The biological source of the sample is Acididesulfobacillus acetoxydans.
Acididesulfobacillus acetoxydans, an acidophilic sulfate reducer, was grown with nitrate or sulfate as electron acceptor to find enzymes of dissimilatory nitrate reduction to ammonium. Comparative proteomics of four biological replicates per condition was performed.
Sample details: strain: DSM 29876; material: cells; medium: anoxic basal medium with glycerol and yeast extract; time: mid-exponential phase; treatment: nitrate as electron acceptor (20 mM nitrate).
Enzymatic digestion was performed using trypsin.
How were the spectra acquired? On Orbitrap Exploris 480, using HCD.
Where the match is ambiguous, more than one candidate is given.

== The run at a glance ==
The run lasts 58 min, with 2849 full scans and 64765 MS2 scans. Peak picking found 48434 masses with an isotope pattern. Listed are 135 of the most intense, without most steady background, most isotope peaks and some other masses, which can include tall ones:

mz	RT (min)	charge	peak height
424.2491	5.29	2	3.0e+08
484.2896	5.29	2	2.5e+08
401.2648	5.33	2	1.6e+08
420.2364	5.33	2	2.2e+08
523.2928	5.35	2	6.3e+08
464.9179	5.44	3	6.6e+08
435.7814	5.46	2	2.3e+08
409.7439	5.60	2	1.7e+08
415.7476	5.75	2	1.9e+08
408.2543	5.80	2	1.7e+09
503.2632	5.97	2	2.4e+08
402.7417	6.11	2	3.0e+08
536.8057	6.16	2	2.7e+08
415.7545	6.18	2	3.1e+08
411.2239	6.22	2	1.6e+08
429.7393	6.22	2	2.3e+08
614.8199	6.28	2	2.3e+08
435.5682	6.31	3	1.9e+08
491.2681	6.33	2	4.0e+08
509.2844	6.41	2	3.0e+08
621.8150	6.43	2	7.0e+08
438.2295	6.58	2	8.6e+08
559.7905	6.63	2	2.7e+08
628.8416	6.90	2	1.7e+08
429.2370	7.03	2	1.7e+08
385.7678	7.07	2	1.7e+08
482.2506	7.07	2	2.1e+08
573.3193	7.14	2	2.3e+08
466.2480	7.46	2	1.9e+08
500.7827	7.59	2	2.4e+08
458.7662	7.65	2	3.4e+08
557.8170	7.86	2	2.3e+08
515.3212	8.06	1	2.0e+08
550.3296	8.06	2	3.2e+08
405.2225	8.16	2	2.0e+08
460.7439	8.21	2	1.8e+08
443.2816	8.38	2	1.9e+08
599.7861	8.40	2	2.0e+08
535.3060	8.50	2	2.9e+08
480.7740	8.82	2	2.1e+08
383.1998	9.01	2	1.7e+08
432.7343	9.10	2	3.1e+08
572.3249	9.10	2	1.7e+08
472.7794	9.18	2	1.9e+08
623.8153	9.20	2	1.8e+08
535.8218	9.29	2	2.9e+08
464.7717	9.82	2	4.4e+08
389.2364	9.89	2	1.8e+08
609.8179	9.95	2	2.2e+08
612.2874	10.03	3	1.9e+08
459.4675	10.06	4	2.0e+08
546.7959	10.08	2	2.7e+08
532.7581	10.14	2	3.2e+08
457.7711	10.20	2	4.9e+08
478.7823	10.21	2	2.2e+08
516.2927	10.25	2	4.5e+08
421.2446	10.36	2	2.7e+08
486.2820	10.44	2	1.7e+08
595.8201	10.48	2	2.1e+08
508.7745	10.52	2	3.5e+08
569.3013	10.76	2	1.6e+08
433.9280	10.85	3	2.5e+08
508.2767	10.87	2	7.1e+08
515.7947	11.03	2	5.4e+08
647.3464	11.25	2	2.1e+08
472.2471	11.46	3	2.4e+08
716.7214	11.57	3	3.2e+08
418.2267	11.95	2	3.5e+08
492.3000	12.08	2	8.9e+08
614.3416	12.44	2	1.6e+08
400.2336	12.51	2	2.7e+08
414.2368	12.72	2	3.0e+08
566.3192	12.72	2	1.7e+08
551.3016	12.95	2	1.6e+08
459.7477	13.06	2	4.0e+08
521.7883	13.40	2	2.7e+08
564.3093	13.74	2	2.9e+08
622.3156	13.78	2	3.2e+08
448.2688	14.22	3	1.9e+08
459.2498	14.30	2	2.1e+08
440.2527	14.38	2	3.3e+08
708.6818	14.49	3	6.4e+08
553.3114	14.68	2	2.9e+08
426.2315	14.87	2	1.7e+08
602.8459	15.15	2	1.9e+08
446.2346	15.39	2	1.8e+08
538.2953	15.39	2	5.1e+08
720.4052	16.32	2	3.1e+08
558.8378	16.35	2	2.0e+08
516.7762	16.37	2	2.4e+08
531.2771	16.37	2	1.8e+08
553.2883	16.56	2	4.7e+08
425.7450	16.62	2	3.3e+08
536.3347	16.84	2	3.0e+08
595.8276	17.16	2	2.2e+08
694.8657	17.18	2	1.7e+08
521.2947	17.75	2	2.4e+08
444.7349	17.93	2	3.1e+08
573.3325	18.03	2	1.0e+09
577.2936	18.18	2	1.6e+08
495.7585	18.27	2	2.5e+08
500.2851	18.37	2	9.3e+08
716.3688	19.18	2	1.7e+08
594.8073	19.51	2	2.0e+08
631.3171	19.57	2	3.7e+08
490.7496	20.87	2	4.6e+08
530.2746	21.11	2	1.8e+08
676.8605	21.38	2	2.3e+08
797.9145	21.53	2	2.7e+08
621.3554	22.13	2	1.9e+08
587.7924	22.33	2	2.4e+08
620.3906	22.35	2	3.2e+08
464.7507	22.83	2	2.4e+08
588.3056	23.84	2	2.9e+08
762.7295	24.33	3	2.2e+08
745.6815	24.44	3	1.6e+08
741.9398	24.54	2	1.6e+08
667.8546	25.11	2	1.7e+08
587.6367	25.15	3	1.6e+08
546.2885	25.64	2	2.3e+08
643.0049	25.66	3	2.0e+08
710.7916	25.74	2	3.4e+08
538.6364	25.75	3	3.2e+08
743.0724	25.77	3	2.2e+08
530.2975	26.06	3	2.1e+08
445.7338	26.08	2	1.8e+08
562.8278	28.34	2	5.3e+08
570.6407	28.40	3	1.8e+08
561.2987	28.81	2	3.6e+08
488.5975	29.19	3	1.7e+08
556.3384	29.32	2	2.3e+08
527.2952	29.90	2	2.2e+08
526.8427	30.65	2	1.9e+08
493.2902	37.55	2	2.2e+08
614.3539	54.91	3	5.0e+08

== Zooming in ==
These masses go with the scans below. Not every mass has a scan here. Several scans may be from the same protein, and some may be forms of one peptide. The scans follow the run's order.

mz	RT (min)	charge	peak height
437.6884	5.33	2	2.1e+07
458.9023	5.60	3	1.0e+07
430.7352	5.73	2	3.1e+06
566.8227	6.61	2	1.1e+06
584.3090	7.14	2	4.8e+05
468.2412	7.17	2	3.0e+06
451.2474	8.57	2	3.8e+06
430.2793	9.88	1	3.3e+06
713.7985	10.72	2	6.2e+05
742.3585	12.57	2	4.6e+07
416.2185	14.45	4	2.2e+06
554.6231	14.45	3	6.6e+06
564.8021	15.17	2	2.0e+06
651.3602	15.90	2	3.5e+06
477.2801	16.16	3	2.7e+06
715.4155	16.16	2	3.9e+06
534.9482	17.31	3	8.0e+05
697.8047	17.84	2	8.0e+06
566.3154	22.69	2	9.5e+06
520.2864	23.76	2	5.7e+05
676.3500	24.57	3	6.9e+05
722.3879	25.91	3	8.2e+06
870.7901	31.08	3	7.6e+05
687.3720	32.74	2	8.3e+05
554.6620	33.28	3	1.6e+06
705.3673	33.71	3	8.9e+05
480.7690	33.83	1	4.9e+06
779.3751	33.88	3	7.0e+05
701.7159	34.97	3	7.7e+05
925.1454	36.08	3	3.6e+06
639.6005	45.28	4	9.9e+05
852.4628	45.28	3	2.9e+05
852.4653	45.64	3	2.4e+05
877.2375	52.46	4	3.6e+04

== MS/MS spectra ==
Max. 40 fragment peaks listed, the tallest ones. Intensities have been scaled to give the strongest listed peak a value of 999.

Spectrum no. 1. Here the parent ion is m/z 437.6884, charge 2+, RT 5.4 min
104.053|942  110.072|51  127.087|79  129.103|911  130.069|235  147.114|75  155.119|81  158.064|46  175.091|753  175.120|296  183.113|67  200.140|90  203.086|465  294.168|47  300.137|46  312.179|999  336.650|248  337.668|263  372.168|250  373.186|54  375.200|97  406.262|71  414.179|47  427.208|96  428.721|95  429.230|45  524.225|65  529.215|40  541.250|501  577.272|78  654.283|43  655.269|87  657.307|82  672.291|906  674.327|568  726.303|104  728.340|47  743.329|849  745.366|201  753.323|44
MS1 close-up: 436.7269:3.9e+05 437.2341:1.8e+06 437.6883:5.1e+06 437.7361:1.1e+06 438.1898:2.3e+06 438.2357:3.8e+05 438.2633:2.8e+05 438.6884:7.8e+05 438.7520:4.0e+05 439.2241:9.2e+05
Annotated peaks:
- 175.12: y1+ +R
- 312.18: y2+ +H
- 427.21: y3+ +D
- 541.25: y4+ +N
- 672.29: y5+ +M
- 336.65: y5++
- 743.33: y6+ +A
- 372.17: y6++
- 203.09: b2+ +MA
- 294.17: y2-H2O+
- 524.23: y4-NH3+
- 654.28: y5-H2O+
- 655.27: y5-NH3+
- 726.30: y6-NH3+
- 175.09: a2+
- 104.05: immonium M
- 110.07: immonium H
Suggested sequence: MAMNDHR - confident
Protein: Ribonuclease J (rnj, A0A8S0W4M4)

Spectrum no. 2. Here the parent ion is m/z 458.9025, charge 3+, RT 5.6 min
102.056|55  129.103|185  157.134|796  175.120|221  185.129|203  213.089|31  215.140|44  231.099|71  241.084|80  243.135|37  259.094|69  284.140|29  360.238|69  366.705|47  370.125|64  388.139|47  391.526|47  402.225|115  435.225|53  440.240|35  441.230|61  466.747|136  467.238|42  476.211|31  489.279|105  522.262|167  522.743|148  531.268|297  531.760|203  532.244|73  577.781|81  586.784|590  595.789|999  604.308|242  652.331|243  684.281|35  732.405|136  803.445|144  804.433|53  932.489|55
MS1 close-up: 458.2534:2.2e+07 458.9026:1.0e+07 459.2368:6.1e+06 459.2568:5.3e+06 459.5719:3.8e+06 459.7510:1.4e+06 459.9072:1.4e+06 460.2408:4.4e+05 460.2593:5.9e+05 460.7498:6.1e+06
Annotated peaks:
- 360.24: y3+ +GRK
- 489.28: y4+ +E
- 604.31: y5+ +D
- 732.41: y6+ +K
- 366.71: y6++
- 803.45: y7+ +A
- 402.23: y7++
- 932.49: y8+ +E
- 466.75: y8++
- 531.27: y9++ +E
- 595.79: y10++ +E
- 652.33: y11++ +L
- 435.23: y11+++
- 185.13: b2+ +AL
- 129.10: y1-H2O+
- 522.26: y9-H2O++
- 586.78: y10-H2O++
- 157.13: a2+
- 215.14: int. LE-CO
- 231.10: int. EE-CO
- 241.08: int. EE-H2O
- 243.14: int. LE
- 259.09: int. EE
- 370.13: int. EEE-H2O
- 388.14: int. EEE
- 102.06: immonium E
Suggested sequence: ALEEEAKDEGRK - confident
Protein: Rpn family recombination-promoting nuclease/putative transposase (DEACI_0246, A0A8S0X2Z1)

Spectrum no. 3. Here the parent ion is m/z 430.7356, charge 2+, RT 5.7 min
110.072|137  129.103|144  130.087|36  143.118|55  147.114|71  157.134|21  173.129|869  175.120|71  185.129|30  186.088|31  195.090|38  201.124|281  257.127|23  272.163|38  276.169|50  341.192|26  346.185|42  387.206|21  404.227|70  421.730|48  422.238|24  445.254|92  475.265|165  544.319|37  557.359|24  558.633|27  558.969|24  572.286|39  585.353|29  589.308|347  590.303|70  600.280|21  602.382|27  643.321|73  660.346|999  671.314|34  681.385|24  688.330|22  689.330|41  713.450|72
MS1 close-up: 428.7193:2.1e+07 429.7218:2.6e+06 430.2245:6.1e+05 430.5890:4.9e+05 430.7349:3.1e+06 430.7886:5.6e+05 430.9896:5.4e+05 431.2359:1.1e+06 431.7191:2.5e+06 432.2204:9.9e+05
Annotated peaks:
- 175.12: y1+ +R
- 276.17: y2+ +T
- 404.23: y3+ +Q
- 475.27: y4+ +A
- 589.31: y5+ +N
- 660.35: y6+ +A
- 201.12: b2+ +SL
- 272.16: b3+ +A
- 572.29: y5-NH3+
- 643.32: y6-NH3+
- 173.13: a2+
- 421.73: prec-H2O++
- 157.13: int. LA-CO
- 185.13: int. LA
- 186.09: int. AN
- 257.13: int. ANA
Suggested sequence: SLANAQTR - confident
Protein: HTH-type transcriptional regulator MalR (DEACI_0576, A0A8S0Y316)

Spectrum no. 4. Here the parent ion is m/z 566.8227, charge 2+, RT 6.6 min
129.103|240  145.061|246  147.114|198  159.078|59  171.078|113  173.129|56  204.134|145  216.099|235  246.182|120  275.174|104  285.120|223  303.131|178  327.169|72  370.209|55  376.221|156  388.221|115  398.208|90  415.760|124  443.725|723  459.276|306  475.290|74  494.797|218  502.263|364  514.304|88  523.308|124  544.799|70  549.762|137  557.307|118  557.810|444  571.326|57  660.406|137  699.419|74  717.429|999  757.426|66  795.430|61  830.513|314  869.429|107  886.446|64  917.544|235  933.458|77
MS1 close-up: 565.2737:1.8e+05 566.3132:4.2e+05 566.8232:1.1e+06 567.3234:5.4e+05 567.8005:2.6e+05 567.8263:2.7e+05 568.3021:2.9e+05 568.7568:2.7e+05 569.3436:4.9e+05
Annotated peaks:
- 147.11: y1+ +K
- 204.13: y2+ +G
- 275.17: y3+ +A
- 376.22: y4+ +T
- 475.29: y5+ +V
- 660.41: y7+ +GK
- 717.43: y8+ +G
- 830.51: y9+ +L
- 415.76: y9++
- 917.54: y10+ +S
- 459.28: y10++
- 494.80: y11++ +A
- 523.31: y12++ +G
- 145.06: b2+ +SG
- 216.10: b3+ +A
- 303.13: b4+ +S
- 757.43: b9+
- 129.10: y1-H2O+
- 699.42: y8-H2O+
- 514.30: y12-H2O++
- 285.12: b4-H2O+
- 398.21: b5-H2O+
- 370.21: b9-H2O++
- 159.08: int. AS
Suggested sequence: SGASLGGKVTAGK - confident
Protein: Ribonuclease J (rnj, A0A8S0W4M4)

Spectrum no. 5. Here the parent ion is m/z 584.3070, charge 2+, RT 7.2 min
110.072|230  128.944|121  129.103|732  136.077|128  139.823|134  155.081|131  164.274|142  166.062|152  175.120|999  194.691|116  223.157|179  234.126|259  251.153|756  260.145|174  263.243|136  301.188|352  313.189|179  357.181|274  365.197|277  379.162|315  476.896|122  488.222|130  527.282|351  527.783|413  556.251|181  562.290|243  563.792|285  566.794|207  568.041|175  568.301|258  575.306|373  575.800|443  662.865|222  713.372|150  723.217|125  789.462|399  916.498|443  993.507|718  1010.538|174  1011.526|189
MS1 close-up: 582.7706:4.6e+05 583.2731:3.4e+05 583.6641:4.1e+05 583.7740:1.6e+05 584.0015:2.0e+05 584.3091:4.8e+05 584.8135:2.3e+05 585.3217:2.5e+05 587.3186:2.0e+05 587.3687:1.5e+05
Annotated peaks: no assignments
Suggested sequence: not identified

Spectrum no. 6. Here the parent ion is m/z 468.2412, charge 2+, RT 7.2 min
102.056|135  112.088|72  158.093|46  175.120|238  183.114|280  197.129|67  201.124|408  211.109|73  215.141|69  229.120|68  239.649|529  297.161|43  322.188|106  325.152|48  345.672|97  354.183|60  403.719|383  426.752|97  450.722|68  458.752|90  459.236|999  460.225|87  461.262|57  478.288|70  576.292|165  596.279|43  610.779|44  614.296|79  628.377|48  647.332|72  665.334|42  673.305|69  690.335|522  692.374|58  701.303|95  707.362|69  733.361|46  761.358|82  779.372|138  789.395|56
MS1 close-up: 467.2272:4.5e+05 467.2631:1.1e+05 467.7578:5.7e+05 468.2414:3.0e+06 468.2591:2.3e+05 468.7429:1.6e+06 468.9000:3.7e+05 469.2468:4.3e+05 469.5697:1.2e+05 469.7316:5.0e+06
Annotated peaks:
- 175.12: y1+ +R
- 322.19: y2+ +F
- 478.29: y3+ +R
- 297.16: y4++ +D
- 707.36: y5+ +N
- 354.18: y5++
- 403.72: y6++ +V
- 229.12: b2+ +EV
- 614.30: b5+ +NDR
- 761.36: b6+ +F
- 158.09: y1-NH3+
- 461.26: y3-NH3+
- 576.29: y4-NH3+
- 690.34: y5-NH3+
- 345.67: y5-NH3++
- 789.40: y6-NH3+
- 211.11: b2-H2O+
- 325.15: b3-H2O+
- 596.28: b5-H2O+
- 102.06: a1+
- 201.12: a2+
- 733.36: a6+
- 459.24: prec-H2O++
- 112.09: immonium R-NH3
Suggested sequence: EVNDRFR - confident
Protein: Mycofactocin maturase MftC (DEACI_2419, A0A8S0WYZ7)

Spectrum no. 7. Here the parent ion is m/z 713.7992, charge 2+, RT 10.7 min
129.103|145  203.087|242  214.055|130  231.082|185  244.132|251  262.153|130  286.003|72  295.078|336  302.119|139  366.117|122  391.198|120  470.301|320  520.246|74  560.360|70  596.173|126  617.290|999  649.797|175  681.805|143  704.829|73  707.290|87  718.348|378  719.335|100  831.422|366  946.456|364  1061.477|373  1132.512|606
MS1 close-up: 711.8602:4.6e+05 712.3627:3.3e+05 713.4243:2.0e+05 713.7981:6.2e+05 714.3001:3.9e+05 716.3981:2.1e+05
Annotated peaks:
- 262.15: y2+ +SR
- 391.20: y3+ +E
- 520.25: y4+ +E
- 617.29: y5+ +P
- 718.35: y6+ +T
- 831.42: y7+ +L
- 946.46: y8+ +D
- 1061.48: y9+ +D
- 1132.51: y10+ +A
- 295.08: b2+ +M[+15.9949]M[+15.9949]
- 366.12: b3+ +A
- 596.17: b5+ +DD
- 231.08: b2-CH4SO+
- 302.12: b3-CH4SO+
- 681.81: prec-CH4SO++
Suggested sequence: M[+15.9949]M[+15.9949]ADDLTPEESR - confident
Protein: Mycofactocin maturase MftC (DEACI_2419, A0A8S0WYZ7)

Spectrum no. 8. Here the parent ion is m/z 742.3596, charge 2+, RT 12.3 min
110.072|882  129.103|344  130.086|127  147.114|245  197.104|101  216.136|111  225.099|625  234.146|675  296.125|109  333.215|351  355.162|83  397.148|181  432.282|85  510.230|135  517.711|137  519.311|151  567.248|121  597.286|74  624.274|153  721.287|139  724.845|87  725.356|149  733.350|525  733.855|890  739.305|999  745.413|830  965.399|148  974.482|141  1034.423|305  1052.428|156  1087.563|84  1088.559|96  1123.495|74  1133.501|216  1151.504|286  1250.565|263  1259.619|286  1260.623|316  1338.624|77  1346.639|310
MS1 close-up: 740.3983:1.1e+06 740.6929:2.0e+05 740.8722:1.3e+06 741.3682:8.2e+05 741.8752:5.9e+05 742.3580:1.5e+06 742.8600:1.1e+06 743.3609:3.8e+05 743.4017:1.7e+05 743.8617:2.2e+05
Annotated peaks:
- 147.11: y1+ +K
- 234.15: y2+ +S
- 333.22: y3+ +V
- 432.28: y4+ +V
- 519.31: y5+ +S
- 745.41: y7+ +PE
- 974.48: y9+ +ND
- 1087.56: y10+ +L
- 1259.62: y12+ +GD
- 1346.64: y13+ +S
- 225.10: b2+ +HS
- 397.15: b4+ +GD
- 510.23: b5+ +L
- 624.27: b6+ +N
- 739.31: b7+ +D
- 965.40: b9+ +PE
- 1052.43: b10+ +S
- 1151.50: b11+ +V
- 1250.57: b12+ +V
- 129.10: y1-H2O+
- 130.09: y1-NH3+
- 216.14: y2-H2O+
- 721.29: b7-H2O+
- 1034.42: b10-H2O+
- 517.71: b10-H2O++
- 1133.50: b11-H2O+
- 567.25: b11-H2O++
- 197.10: a2+
- 733.35: prec-H2O++
- 733.86: prec-NH3++
- 110.07: immonium H
- 1088.56: y10+ M+1
- 1260.62: y12+ M+1
Suggested sequence: HSGDLNDPESVVSK - confident
Protein: 4Fe-4S ferredoxin-type, iron-sulphur binding domain protein (DEACI_1012, A0A8S0W772)

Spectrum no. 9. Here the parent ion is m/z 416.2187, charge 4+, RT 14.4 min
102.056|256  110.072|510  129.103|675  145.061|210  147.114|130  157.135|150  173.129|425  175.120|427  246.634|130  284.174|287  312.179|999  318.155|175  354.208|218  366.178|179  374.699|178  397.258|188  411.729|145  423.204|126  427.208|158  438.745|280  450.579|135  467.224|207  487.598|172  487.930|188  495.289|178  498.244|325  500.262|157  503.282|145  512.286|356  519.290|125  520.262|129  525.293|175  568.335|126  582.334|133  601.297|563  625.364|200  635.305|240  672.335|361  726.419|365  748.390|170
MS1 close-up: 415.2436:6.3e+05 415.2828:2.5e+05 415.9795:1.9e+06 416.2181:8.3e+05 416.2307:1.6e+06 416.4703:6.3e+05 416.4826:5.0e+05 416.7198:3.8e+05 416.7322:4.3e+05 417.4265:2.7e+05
Annotated peaks:
- 147.11: y1+ +K
- 284.17: y2+ +H
- 397.26: y3+ +I
- 512.29: y4+ +D
- 726.42: y6+ +TL
- 500.26: y9++ +SGE
- 366.18: b3+ +LDH
- 467.22: b4+ +T
- 129.10: y1-H2O+
- 102.06: immonium E
- 110.07: immonium H
Suggested sequence: LDHTPVSGETLDIHK - confident
Protein: Ribonuclease J (rnj, A0A8S0W4M4)
Probably mixed in: SLREDALKLHADHR (4+, m/z 415.98): y1+ 175.12, y2+ 312.18, y3+ 427.21, y4+ 498.24, b5+ 601.30, y5+ 635.31, b6+ 672.34, y6+ 748.39

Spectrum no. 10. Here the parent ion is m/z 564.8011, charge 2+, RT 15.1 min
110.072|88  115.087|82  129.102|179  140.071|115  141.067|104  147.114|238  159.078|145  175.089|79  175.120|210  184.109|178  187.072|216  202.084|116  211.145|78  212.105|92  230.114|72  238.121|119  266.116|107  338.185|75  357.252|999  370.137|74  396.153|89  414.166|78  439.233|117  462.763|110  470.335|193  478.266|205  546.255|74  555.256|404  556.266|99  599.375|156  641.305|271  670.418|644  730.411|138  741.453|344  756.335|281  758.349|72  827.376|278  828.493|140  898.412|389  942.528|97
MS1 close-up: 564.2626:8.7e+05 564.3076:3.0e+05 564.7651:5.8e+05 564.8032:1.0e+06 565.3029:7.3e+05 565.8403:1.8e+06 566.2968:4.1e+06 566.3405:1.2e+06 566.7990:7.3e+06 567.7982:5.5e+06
Annotated peaks:
- 147.11: y1+ +K
- 357.25: y3+ +PL
- 470.34: y4+ +I
- 599.38: y5+ +E
- 670.42: y6+ +A
- 741.45: y7+ +A
- 828.49: y8+ +S
- 942.53: y9+ +N
- 187.07: b2+ +AD
- 129.10: y1-H2O+
- 462.76: y9-H2O++
- 370.14: b4-H2O+
- 159.08: a2+
- 202.08: int. NS
- 211.15: int. IP
- 212.11: int. SAA-H2O
- 230.11: int. SAA
Suggested sequence: ADNSAAEIPLK - confident
Protein: GTP cyclohydrolase 1 type 2 homolog (DEACI_4038, A0A8S0Y4T4)

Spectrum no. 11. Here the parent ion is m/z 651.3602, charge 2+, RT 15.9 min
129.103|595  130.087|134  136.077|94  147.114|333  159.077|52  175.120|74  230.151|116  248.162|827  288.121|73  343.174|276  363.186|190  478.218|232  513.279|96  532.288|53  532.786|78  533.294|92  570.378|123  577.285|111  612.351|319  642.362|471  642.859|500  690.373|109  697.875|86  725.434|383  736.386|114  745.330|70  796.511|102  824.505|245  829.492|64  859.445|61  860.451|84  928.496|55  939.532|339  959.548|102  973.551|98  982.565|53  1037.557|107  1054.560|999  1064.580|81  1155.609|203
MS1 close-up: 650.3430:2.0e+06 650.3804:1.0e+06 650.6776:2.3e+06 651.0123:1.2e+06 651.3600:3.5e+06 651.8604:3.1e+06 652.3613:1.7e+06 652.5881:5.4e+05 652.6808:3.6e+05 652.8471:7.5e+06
Annotated peaks:
- 147.11: y1+ +K
- 248.16: y2+ +T
- 363.19: y3+ +D
- 478.22: y4+ +D
- 577.29: y5+ +V
- 690.37: y6+ +L
- 959.55: y9+ +GIV
- 343.17: b3+ +RAD
- 513.28: b5+ +GI
- 612.35: b6+ +V
- 725.43: b7+ +L
- 824.51: b8+ +V
- 939.53: b9+ +D
- 1054.56: b10+ +D
- 1155.61: b11+ +T
- 129.10: y1-H2O+
- 130.09: y1-NH3+
- 230.15: y2-H2O+
- 796.51: a8+
- 642.36: prec-H2O++
- 642.86: prec-H2O++ M+1
Suggested sequence: RADGIVLVDDTK - confident
Protein: 4Fe-4S ferredoxin-type, iron-sulphur binding domain protein (DEACI_1012, A0A8S0W772)

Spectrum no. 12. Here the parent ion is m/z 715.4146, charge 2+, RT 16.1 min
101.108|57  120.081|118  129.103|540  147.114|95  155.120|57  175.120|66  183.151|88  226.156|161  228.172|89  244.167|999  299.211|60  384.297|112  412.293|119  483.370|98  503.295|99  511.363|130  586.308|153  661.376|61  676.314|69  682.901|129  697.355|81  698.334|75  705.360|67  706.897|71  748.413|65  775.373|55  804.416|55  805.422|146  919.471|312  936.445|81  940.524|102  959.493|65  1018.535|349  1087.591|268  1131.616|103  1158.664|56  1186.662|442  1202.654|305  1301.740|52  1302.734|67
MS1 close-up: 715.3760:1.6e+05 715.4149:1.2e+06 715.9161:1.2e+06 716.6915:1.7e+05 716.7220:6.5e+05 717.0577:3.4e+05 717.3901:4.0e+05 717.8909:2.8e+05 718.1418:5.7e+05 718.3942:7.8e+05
Annotated peaks:
- 147.11: y1+ +K
- 244.17: y2+ +P
- 661.38: y7+
- 748.41: y8+ +S
- 805.42: y9+ +G
- 919.47: y10+ +N
- 1018.54: y11+ +V
- 1131.62: y12+ +I
- 1202.65: y13+ +A
- 1301.74: y14+ +V
- 228.17: b2+ +KV
- 299.21: b3+ +A
- 412.29: b4+ +I
- 511.36: b5+ +V
- 940.52: b11+
- 1087.59: b12+ +F
- 1186.66: b13+ +V
- 129.10: y1-H2O+
- 226.16: y2-H2O+
- 101.11: a1+
- 384.30: a4+
- 483.37: a5+
- 1158.66: a13+
- 706.90: prec-NH3++
- 120.08: immonium F
- 1302.73: y14+ M+1
Suggested sequence: KVAIVNGSGGGFVPK - confident
Protein: GTP cyclohydrolase 1 type 2 homolog (DEACI_4038, A0A8S0Y4T4)

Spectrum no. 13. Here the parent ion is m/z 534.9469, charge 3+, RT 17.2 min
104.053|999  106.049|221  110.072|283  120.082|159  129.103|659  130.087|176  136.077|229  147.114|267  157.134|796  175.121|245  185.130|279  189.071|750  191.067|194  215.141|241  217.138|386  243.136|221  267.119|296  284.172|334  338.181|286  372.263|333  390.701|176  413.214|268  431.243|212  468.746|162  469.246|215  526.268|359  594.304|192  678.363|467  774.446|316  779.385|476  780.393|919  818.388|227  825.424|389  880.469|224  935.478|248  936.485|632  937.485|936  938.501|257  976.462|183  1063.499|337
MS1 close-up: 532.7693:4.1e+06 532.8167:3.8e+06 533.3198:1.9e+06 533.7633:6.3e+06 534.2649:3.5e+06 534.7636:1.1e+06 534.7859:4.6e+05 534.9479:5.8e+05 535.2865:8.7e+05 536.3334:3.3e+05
Annotated peaks:
- 147.11: y1+ +K
- 372.26: y3+ +PK
- 818.39: y7+
- 976.46: y9+ +SA
- 1063.50: y10+ +S
- 185.13: b2+ +AI
- 129.10: y1-H2O+
- 130.09: y1-NH3+
- 157.13: a2+
Suggested sequence: AIEILSSASDEDPKK - probable
Protein: LexA repressor (lexA, A0A8S0WPI3)
Probably mixed in: MGVGQYFHK (2+, m/z 533.76): b2+ 189.07, y2+ 284.17, y3+ 431.24, y4+ 594.30, y6+ 779.39, y8+ 935.48

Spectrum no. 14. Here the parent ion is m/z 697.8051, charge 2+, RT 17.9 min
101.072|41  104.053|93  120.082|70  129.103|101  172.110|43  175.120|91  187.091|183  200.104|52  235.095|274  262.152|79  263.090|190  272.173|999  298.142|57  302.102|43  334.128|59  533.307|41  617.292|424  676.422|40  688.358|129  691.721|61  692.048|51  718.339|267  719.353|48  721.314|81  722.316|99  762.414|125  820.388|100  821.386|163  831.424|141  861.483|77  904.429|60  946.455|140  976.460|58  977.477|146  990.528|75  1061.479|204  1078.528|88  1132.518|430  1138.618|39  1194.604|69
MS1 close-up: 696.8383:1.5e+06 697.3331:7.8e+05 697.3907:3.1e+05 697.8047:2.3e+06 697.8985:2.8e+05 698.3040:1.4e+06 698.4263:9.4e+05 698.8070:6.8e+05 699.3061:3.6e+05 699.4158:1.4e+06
Against scan 7, the neutral mass is about 31.99 Da lighter. Shared peaks include scan 7's y2+, y5+, y6+, y7+, y8+, y9+ and y10+. Moved by the same mass: scan 7's b2+ to 263.09, b3+ to 334.13.
Annotated peaks:
- 175.12: y1+ +R
- 262.15: y2+ +S
- 617.29: y5+ +PEE
- 718.34: y6+ +T
- 831.42: y7+ +L
- 946.46: y8+ +D
- 1061.48: y9+ +D
- 1132.52: y10+ +A
- 263.09: b2+ +MM
- 334.13: b3+ +A
- 235.10: a2+
- 302.10: int. ADD
- 104.05: immonium M
Suggested sequence: MMADDLTPEESR - confident
Protein: Mycofactocin maturase MftC (DEACI_2419, A0A8S0WYZ7)
Probably mixed in: QAGFEVTQATVSR (2+, m/z 697.36): b2+ 200.10, y5+ 533.31, y7+ 762.41, y8+ 861.48, y9+ 990.53

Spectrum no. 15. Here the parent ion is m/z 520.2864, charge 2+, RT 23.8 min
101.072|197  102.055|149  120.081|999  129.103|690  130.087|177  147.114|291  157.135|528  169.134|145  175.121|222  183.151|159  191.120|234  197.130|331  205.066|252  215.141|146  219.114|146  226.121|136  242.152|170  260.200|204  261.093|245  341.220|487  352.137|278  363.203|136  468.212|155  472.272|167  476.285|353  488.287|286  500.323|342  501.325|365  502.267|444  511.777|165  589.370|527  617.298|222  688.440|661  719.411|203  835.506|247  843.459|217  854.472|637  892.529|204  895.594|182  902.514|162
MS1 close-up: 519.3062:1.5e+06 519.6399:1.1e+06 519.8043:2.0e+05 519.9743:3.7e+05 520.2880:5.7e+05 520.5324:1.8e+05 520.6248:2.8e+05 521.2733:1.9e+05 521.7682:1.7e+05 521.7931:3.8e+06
Annotated peaks:
- 175.12: y1+ +R
- 363.20: y3+ +TS
- 476.29: y4+ +I
- 589.37: y5+ +I
- 688.44: y6+ +V
- 835.51: y7+ +F
- 892.53: y8+ +G
- 205.07: b2+ +M[+15.9949]G
- 352.14: b3+ +F
- 488.29: prec-CH4SO++
- 511.78: prec-NH3++
- 120.08: immonium F
Suggested sequence: M[+15.9949]GFVIITSR - confident
Protein: 4Fe-4S ferredoxin-type, iron-sulphur binding domain protein (DEACI_1012, A0A8S0W772)

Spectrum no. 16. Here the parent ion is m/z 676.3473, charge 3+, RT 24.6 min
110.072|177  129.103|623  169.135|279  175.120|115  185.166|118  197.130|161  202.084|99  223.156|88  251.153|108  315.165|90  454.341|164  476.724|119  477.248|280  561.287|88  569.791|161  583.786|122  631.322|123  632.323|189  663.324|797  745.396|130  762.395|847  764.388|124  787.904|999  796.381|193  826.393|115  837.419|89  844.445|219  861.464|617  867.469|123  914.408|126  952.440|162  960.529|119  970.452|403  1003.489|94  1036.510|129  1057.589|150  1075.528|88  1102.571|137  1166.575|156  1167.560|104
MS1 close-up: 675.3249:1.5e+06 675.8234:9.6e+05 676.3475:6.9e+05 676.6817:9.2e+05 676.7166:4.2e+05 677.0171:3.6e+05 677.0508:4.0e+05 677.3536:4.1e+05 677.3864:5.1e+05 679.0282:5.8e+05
Annotated peaks:
- 175.12: y1+ +R
- 477.25: y4+ +NST
- 663.32: y5+ +W
- 762.40: y6+ +V
- 861.46: y7+ +V
- 960.53: y8+ +V
- 1057.59: y9+ +P
- 826.39: b9+
- 970.45: b11+ +SG
- 1166.58: b13+ +PV
- 583.79: b13++
- 844.45: y7-NH3+
- 952.44: b11-H2O+
- 476.72: b11-H2O++
- 169.14: int. PV-CO
- 197.13: int. PV
- 202.08: int. NS
- 110.07: immonium H
Suggested sequence: GAMHGTTLGSGPVVVWNSTR - probable
Protein: Mycofactocin maturase MftC (DEACI_2419, A0A8S0WYZ7)

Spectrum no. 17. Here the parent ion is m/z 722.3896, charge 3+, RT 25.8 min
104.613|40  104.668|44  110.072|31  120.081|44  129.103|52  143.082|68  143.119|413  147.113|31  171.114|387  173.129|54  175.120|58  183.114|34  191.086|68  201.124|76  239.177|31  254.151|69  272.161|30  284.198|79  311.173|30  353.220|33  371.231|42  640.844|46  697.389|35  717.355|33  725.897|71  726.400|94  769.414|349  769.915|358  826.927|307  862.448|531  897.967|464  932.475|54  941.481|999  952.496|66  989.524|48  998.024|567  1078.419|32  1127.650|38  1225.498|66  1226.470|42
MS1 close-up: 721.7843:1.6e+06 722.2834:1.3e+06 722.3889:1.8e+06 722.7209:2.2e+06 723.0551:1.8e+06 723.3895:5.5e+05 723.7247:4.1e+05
Annotated peaks:
- 175.12: y1+ +R
- 952.50: y8+
- 640.84: y11++ +TAR
- 697.39: y12++ +L
- 725.90: y13++ +G
- 769.41: y14++ +S
- 826.93: y15++ +D
- 862.45: y16++ +A
- 897.97: y17++ +A
- 941.48: y18++ +S
- 998.02: y19++ +L
- 171.11: b2+ +AV
- 284.20: b3+ +L
- 371.23: b4+ +S
- 932.48: y18-H2O++
- 353.22: b4-H2O+
- 143.12: a2+
- 143.08: int. AA
- 173.13: int. LS-CO
- 183.11: int. LS-H2O
- 201.12: int. LS
- 254.15: int. LSA-H2O
- 272.16: int. LSA
- 726.40: y13++ M+1
- 769.92: y14++ M+1
Suggested sequence: AVLSAADSGLTARPYSPYGLR - confident
Protein: GTP cyclohydrolase 1 type 2 homolog (DEACI_4038, A0A8S0Y4T4)

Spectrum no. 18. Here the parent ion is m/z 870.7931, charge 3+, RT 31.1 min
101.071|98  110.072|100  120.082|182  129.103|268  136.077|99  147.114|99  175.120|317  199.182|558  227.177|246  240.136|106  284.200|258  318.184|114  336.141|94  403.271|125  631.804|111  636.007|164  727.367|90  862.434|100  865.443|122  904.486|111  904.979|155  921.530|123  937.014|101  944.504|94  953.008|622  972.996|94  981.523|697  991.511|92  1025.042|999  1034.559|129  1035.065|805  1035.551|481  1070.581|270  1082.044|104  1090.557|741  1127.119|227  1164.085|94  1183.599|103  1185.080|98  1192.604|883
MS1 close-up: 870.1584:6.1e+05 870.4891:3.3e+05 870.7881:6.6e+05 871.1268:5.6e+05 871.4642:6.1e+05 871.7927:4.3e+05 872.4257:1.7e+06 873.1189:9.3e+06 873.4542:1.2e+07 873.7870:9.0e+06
Annotated peaks:
- 175.12: y1+ +R
- 921.53: y7+
- 904.49: y15++
- 953.01: y16++ +P
- 981.52: y17++ +G
- 1025.04: y18++ +S
- 1090.56: y19++ +M
- 1164.09: y20++ +F
- 1192.60: y21++ +G
- 227.18: b2+ +II
- 284.20: b3+ +G
- 944.50: y16-NH3++
- 973.00: y17-NH3++
- 1082.04: y19-NH3++
- 1183.60: y21-H2O++
- 199.18: a2+
- 318.18: int. IGF
- 336.14: int. GFM
- 101.07: immonium Q
- 120.08: immonium F
- 136.08: immonium Y
Suggested sequence: IIGFMSGPPNFVVSQDRLEGYKR - probable
Protein: HTH-type transcriptional regulator MalR (DEACI_0576, A0A8S0Y316)

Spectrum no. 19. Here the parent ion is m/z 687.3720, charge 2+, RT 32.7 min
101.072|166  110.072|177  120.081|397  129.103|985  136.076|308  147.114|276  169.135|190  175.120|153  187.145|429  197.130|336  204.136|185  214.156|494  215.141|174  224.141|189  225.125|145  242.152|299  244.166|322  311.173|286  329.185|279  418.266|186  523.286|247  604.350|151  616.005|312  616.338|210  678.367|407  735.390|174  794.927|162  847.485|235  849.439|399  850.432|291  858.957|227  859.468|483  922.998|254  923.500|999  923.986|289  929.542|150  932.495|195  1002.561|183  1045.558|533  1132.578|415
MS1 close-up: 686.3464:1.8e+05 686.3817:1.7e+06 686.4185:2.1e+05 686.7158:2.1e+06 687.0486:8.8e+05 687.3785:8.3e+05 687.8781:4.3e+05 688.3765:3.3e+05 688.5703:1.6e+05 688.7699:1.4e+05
Annotated peaks:
- 147.11: y1+ +K
- 204.14: y2+ +G
- 418.27: y4+ +TL
- 604.35: y5+ +W
- 735.39: y6+ +M
- 849.44: y7+ +N
- 1045.56: y9+ +PV
- 523.29: y9++
- 1132.58: y10+ +S
- 242.15: b2+ +QL
- 329.19: b3+ +S
- 129.10: y1-H2O+
- 224.14: b2-H2O+
- 225.13: b2-NH3+
- 311.17: b3-H2O+
- 101.07: a1+
- 214.16: a2+
- 678.37: prec-H2O++
Suggested sequence: QLSPVNMWTLGK - confident
Protein: Multi-copper enzyme maturation ABC-type transport system permease component-like protein (DEACI_2041, A0A8S0XYJ0)

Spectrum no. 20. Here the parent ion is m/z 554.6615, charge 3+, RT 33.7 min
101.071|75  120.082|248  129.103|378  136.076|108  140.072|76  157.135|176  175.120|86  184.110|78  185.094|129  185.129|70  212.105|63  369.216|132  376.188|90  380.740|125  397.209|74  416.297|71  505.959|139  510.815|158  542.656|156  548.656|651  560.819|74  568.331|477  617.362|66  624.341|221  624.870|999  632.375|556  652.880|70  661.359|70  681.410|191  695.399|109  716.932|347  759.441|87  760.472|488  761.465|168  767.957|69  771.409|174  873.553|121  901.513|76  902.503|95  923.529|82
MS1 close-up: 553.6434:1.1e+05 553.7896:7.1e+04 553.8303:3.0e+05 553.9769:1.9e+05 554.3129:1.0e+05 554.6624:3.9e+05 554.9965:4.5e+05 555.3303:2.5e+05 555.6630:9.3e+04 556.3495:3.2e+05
Annotated peaks:
- 416.30: y3+ +IRK
- 632.38: y5+ +SE
- 760.47: y6+ +K
- 380.74: y6++
- 873.55: y7+ +I
- 510.82: y8++ +F
- 568.33: y9++ +D
- 624.87: y10++ +L
- 681.41: y11++ +I
- 716.93: y12++ +A
- 902.50: b8+
- 129.10: y1-H2O+
- 212.11: b2-H2O+
- 397.21: b4-NH3+
- 624.34: b6-H2O+
- 771.41: b7-H2O+
- 101.07: a1+
- 548.66: prec-H2O+++
- 157.14: int. AI-CO
- 185.13: int. AI
- 376.19: int. LDF
- 120.08: immonium F
Suggested sequence: QTAILDFIKSEIRK - confident
Protein: LexA repressor (lexA, A0A8S0WPI3)

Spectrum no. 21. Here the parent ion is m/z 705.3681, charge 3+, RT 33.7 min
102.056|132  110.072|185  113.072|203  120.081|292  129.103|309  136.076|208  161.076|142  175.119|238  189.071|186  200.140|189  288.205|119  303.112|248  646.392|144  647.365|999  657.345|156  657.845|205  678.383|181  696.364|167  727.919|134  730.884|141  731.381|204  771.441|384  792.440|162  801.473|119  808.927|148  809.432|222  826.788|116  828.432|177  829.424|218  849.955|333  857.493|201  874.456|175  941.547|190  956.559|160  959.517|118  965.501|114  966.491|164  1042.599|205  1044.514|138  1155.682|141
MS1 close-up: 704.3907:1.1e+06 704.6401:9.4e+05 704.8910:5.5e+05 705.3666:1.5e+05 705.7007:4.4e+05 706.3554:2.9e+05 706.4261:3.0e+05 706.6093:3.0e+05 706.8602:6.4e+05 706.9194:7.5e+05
Annotated peaks:
- 175.12: y1+ +R
- 288.21: y2+ +I
- 771.44: y6+
- 941.55: y8+ +GL
- 1042.60: y9+ +T
- 1155.68: y10+ +L
- 678.38: y12++ +AE
- 727.92: y13++ +V
- 792.44: y14++ +E
- 849.96: y15++ +D
- 189.07: b2+ +GM
- 303.11: b3+ +N
- 161.08: a2+
- 102.06: immonium E
Suggested sequence: GMNIDEVAELTGLPKEEIR - confident
Protein: Rpn family recombination-promoting nuclease/putative transposase (DEACI_0246, A0A8S0X2Z1)

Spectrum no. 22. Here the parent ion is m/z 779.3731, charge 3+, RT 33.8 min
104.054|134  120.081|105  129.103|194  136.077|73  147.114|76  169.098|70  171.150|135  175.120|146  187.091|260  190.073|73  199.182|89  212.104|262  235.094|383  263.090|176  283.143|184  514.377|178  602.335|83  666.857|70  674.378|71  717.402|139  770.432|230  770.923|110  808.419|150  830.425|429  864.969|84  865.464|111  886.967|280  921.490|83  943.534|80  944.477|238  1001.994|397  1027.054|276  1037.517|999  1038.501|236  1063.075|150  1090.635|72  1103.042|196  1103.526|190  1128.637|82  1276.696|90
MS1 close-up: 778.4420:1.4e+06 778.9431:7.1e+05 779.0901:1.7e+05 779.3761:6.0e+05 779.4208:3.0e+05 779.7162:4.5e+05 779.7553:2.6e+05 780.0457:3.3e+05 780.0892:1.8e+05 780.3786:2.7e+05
Annotated peaks:
- 175.12: y1+ +R
- 514.38: y4+ +III
- 602.34: y10++
- 666.86: y11++ +E
- 830.43: y14++ +TPE
- 886.97: y15++ +L
- 944.48: y16++ +D
- 1001.99: y17++ +D
- 1037.52: y18++ +A
- 1103.04: y19++ +M
- 263.09: b2+ +MM
- 235.09: a2+
- 104.05: immonium M
Suggested sequence: MMADDLTPEESREAMDIIIR - confident
Protein: Mycofactocin maturase MftC (DEACI_2419, A0A8S0WYZ7)

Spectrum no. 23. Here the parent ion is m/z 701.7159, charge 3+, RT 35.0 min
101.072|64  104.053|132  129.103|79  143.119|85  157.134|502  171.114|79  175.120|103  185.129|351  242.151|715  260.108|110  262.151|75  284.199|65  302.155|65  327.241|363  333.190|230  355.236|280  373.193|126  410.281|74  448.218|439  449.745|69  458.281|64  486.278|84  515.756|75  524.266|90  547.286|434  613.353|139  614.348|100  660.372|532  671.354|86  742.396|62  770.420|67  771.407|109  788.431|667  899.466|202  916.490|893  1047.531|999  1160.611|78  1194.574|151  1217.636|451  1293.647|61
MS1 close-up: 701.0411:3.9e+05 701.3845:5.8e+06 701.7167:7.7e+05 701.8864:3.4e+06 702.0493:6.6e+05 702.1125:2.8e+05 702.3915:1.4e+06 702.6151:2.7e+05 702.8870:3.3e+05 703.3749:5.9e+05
Annotated peaks:
- 175.12: y1+ +R
- 185.13: b2+ +AI
- 242.15: b3+ +G
- 660.37: b7+
- 157.13: a2+
Suggested sequence: AIGVGYVGISLDGLREVNDR - possible
Protein: Mycofactocin maturase MftC (DEACI_2419, A0A8S0WYZ7), if the peptide is right
Probably mixed in: ALGLMQQLVDASR (2+, m/z 701.39): y2+ 262.15, y3+ 333.19, b4+ 355.24, y4+ 448.22, b5+ 486.28, y5+ 547.29, b7+ 742.40, y7+ 788.43, y8+ 916.49, y9+ 1047.53, y10+ 1160.61, y11+ 1217.64

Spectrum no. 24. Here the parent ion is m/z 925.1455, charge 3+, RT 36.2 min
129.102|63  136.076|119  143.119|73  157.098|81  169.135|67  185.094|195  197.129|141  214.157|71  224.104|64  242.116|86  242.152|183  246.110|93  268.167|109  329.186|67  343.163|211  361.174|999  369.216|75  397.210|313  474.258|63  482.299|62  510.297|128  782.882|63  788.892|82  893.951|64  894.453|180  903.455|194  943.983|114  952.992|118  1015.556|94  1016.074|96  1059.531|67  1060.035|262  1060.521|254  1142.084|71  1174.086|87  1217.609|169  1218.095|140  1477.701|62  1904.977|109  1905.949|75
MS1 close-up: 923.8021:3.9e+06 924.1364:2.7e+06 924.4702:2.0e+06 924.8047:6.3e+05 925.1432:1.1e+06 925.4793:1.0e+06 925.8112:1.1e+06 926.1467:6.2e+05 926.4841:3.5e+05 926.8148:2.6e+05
Annotated peaks:
- 361.17: y4+
- 474.26: y5+ +I
- 242.15: b2+ +QL
- 329.19: b3+ +S
- 788.89: b14++
- 246.11: y3-H2O+
- 343.16: y4-H2O+
- 893.95: b16-H2O++
- 894.45: b16-NH3++
- 943.98: b17-NH3++
- 1142.08: b21-NH3++
- 214.16: a2+
- 224.10: int. PSG-H2O
- 242.12: int. PSG
- 268.17: int. PVA
- 397.21: int. PVAE
- 510.30: int. PVAEI
- 136.08: immonium Y
Suggested sequence: QLSPDAGTRPNIYYIDVPVAEIPSGT - possible
Protein: 4Fe-4S ferredoxin-type, iron-sulphur binding domain protein (DEACI_1012, A0A8S0W772), if the peptide is right

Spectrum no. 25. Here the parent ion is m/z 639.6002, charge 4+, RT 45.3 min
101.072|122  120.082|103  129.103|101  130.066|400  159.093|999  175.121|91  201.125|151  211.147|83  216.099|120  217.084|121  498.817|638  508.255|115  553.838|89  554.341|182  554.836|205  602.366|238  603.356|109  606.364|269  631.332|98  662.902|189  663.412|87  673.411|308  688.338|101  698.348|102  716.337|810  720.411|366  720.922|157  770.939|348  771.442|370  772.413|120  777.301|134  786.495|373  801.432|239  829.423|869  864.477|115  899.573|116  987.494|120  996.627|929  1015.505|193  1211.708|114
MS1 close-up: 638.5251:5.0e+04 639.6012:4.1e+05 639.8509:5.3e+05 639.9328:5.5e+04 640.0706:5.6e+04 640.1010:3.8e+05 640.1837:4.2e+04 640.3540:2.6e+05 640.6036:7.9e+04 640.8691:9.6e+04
Annotated peaks:
- 175.12: y1+ +R
- 602.37: y5+
- 673.41: y6+ +A
- 786.50: y7+ +L
- 899.57: y8+ +I
- 996.63: y9+ +P
- 498.82: y9++
- 1211.71: y11+ +SQ
- 606.36: y11++
- 662.90: y12++ +L
- 720.41: y13++ +D
- 770.94: y14++ +T
- 716.34: b6+
- 829.42: b7+ +I
- 1015.51: b8+ +W
- 508.26: b8++
- 553.84: y10-H2O++
- 554.34: y10-NH3++
- 801.43: a7+
- 201.13: int. LS
- 211.15: int. PI
- 216.10: int. SQ
- 217.08: int. TD
- 101.07: immonium Q
- 120.08: immonium F
- 159.09: immonium W
- 771.44: y14++ M+1
Suggested sequence: ERPFGEIWTDLSQPILAGLKER - confident
Protein: Mycofactocin maturase MftC (DEACI_2419, A0A8S0WYZ7)

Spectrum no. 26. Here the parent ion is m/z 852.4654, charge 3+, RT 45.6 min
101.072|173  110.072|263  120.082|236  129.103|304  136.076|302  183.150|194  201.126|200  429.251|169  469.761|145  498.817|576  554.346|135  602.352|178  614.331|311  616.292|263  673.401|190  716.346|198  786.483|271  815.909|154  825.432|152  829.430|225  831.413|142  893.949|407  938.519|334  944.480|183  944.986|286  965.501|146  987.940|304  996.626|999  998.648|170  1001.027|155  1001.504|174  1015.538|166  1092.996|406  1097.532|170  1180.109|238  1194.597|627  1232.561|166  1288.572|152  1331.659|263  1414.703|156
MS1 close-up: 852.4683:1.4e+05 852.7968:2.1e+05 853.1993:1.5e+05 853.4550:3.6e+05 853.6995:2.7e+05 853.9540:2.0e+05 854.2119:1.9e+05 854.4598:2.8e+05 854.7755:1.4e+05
Same neutral mass as scan 25, at another charge and at about the same time. Shared peaks include scan 25's b6+, b7+, y5+, y6+, y7+, y9+ and y9++.
Annotated peaks:
- 602.35: y5+
- 673.40: y6+ +A
- 786.48: y7+ +L
- 996.63: y9+ +PI
- 498.82: y9++
- 716.35: b6+
- 829.43: b7+ +I
- 616.29: b10++ +WTD
- 101.07: immonium Q
- 120.08: immonium F
Suggested sequence: ERPFGEIWTDLSQPILAGLKER - probable
Protein: Mycofactocin maturase MftC (DEACI_2419, A0A8S0WYZ7)
Probably mixed in: SYLHIPNIISAAELTGVDAIHPGYGFLAENAR (4+, m/z 853.20): b5+ 614.33, b7+ 825.43, b8+ 938.52, y11+ 1194.60, y12+ 1331.66

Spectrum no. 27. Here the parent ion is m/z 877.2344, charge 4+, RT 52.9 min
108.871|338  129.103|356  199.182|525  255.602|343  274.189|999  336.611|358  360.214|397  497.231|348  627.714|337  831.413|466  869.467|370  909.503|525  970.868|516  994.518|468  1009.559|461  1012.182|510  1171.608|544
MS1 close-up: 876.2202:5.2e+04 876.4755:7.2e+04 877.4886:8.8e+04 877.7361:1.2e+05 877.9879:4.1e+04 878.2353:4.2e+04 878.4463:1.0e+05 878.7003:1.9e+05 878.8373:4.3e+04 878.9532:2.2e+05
Annotated peaks: no assignments
Suggested sequence: no confident match

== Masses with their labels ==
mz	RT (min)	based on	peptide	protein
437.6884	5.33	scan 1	MAMNDHR	rnj
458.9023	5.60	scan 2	ALEEEAKDEGRK	Rpn family recombination-promoting nuclease/putative transposase (A0A8S0X2Z1)
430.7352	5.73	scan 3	SLANAQTR	HTH-type transcriptional regulator MalR (A0A8S0Y316)
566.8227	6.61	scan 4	SGASLGGKVTAGK	rnj
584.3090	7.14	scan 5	unknown	-
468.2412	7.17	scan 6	EVNDRFR	Mycofactocin maturase MftC (A0A8S0WYZ7)
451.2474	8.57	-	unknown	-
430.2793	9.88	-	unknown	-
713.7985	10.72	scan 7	M[+15.9949]M[+15.9949]ADDLTPEESR	Mycofactocin maturase MftC (A0A8S0WYZ7)
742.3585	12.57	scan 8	HSGDLNDPESVVSK	4Fe-4S ferredoxin-type, iron-sulphur binding domain protein (A0A8S0W772)
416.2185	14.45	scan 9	LDHTPVSGETLDIHK	rnj
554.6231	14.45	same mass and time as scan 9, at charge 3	LDHTPVSGETLDIHK	rnj
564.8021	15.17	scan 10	ADNSAAEIPLK	GTP cyclohydrolase 1 type 2 homolog (A0A8S0Y4T4)
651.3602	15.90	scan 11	RADGIVLVDDTK	4Fe-4S ferredoxin-type, iron-sulphur binding domain protein (A0A8S0W772)
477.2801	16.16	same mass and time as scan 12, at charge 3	KVAIVNGSGGGFVPK	GTP cyclohydrolase 1 type 2 homolog (A0A8S0Y4T4)
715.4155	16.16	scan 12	KVAIVNGSGGGFVPK	GTP cyclohydrolase 1 type 2 homolog (A0A8S0Y4T4)
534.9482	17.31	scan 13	AIEILSSASDEDPKK	lexA
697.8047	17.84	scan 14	MMADDLTPEESR	Mycofactocin maturase MftC (A0A8S0WYZ7)
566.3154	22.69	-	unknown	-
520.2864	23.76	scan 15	M[+15.9949]GFVIITSR	4Fe-4S ferredoxin-type, iron-sulphur binding domain protein (A0A8S0W772)
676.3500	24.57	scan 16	GAMHGTTLGSGPVVVWNSTR	Mycofactocin maturase MftC (A0A8S0WYZ7)
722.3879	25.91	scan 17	AVLSAADSGLTARPYSPYGLR	GTP cyclohydrolase 1 type 2 homolog (A0A8S0Y4T4)
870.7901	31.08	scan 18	IIGFMSGPPNFVVSQDRLEGYKR	HTH-type transcriptional regulator MalR (A0A8S0Y316)
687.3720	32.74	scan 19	QLSPVNMWTLGK	Multi-copper enzyme maturation ABC-type transport system permease component-like protein (A0A8S0XYJ0)
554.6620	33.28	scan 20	QTAILDFIKSEIRK	lexA
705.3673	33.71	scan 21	GMNIDEVAELTGLPKEEIR	Rpn family recombination-promoting nuclease/putative transposase (A0A8S0X2Z1)
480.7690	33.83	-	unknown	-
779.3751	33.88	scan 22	MMADDLTPEESREAMDIIIR	Mycofactocin maturase MftC (A0A8S0WYZ7)
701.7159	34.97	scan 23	AIGVGYVGISLDGLREVNDR (uncertain)	Mycofactocin maturase MftC (A0A8S0WYZ7), if the peptide is right
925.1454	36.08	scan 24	QLSPDAGTRPNIYYIDVPVAEIPSGT (uncertain)	4Fe-4S ferredoxin-type, iron-sulphur binding domain protein (A0A8S0W772), if the peptide is right
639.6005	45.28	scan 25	ERPFGEIWTDLSQPILAGLKER	Mycofactocin maturase MftC (A0A8S0WYZ7)
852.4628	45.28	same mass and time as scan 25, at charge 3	ERPFGEIWTDLSQPILAGLKER	Mycofactocin maturase MftC (A0A8S0WYZ7)
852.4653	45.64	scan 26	ERPFGEIWTDLSQPILAGLKER	Mycofactocin maturase MftC (A0A8S0WYZ7)
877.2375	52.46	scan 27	unknown	-

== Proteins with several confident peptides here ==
- Scans 1, 4 and 9: 3 peptides of Ribonuclease J (rnj, A0A8S0W4M4). These scans cover residues 164-178, 309-315 and 425-437 of its 554 residues.
- Scans 2 and 21: 2 peptides of Rpn family recombination-promoting nuclease/putative transposase (DEACI_0246, A0A8S0X2Z1). These scans cover residues 226-237 and 255-273 of its 277 residues.
- Scans 3 and 18: 2 peptides of HTH-type transcriptional regulator MalR (DEACI_0576, A0A8S0Y316). These scans cover residues 56-63 and 186-208 of its 343 residues.
- Scans 6, 7, 14, 16, 22, 25 and 26: 5 peptides of Mycofactocin maturase MftC (DEACI_2419, A0A8S0WYZ7). These scans cover residues 26-45, 148-154, 220-239 and 321-342 of its 399 residues. Scan 23 may belong here too.
- Scans 8, 11 and 15: 3 peptides of 4Fe-4S ferredoxin-type, iron-sulphur binding domain protein (DEACI_1012, A0A8S0W772). These scans cover residues 5-13, 80-91 and 144-157 of its 191 residues. Scan 24 may belong here too.
- Scans 10, 12 and 17: 3 peptides of GTP cyclohydrolase 1 type 2 homolog (DEACI_4038, A0A8S0Y4T4). These scans cover residues 79-89, 271-291 and 302-316 of its 388 residues.
- Scans 13 and 20: 2 peptides of LexA repressor (lexA, A0A8S0WPI3). These scans cover residues 9-22 and 66-80 of its 205 residues.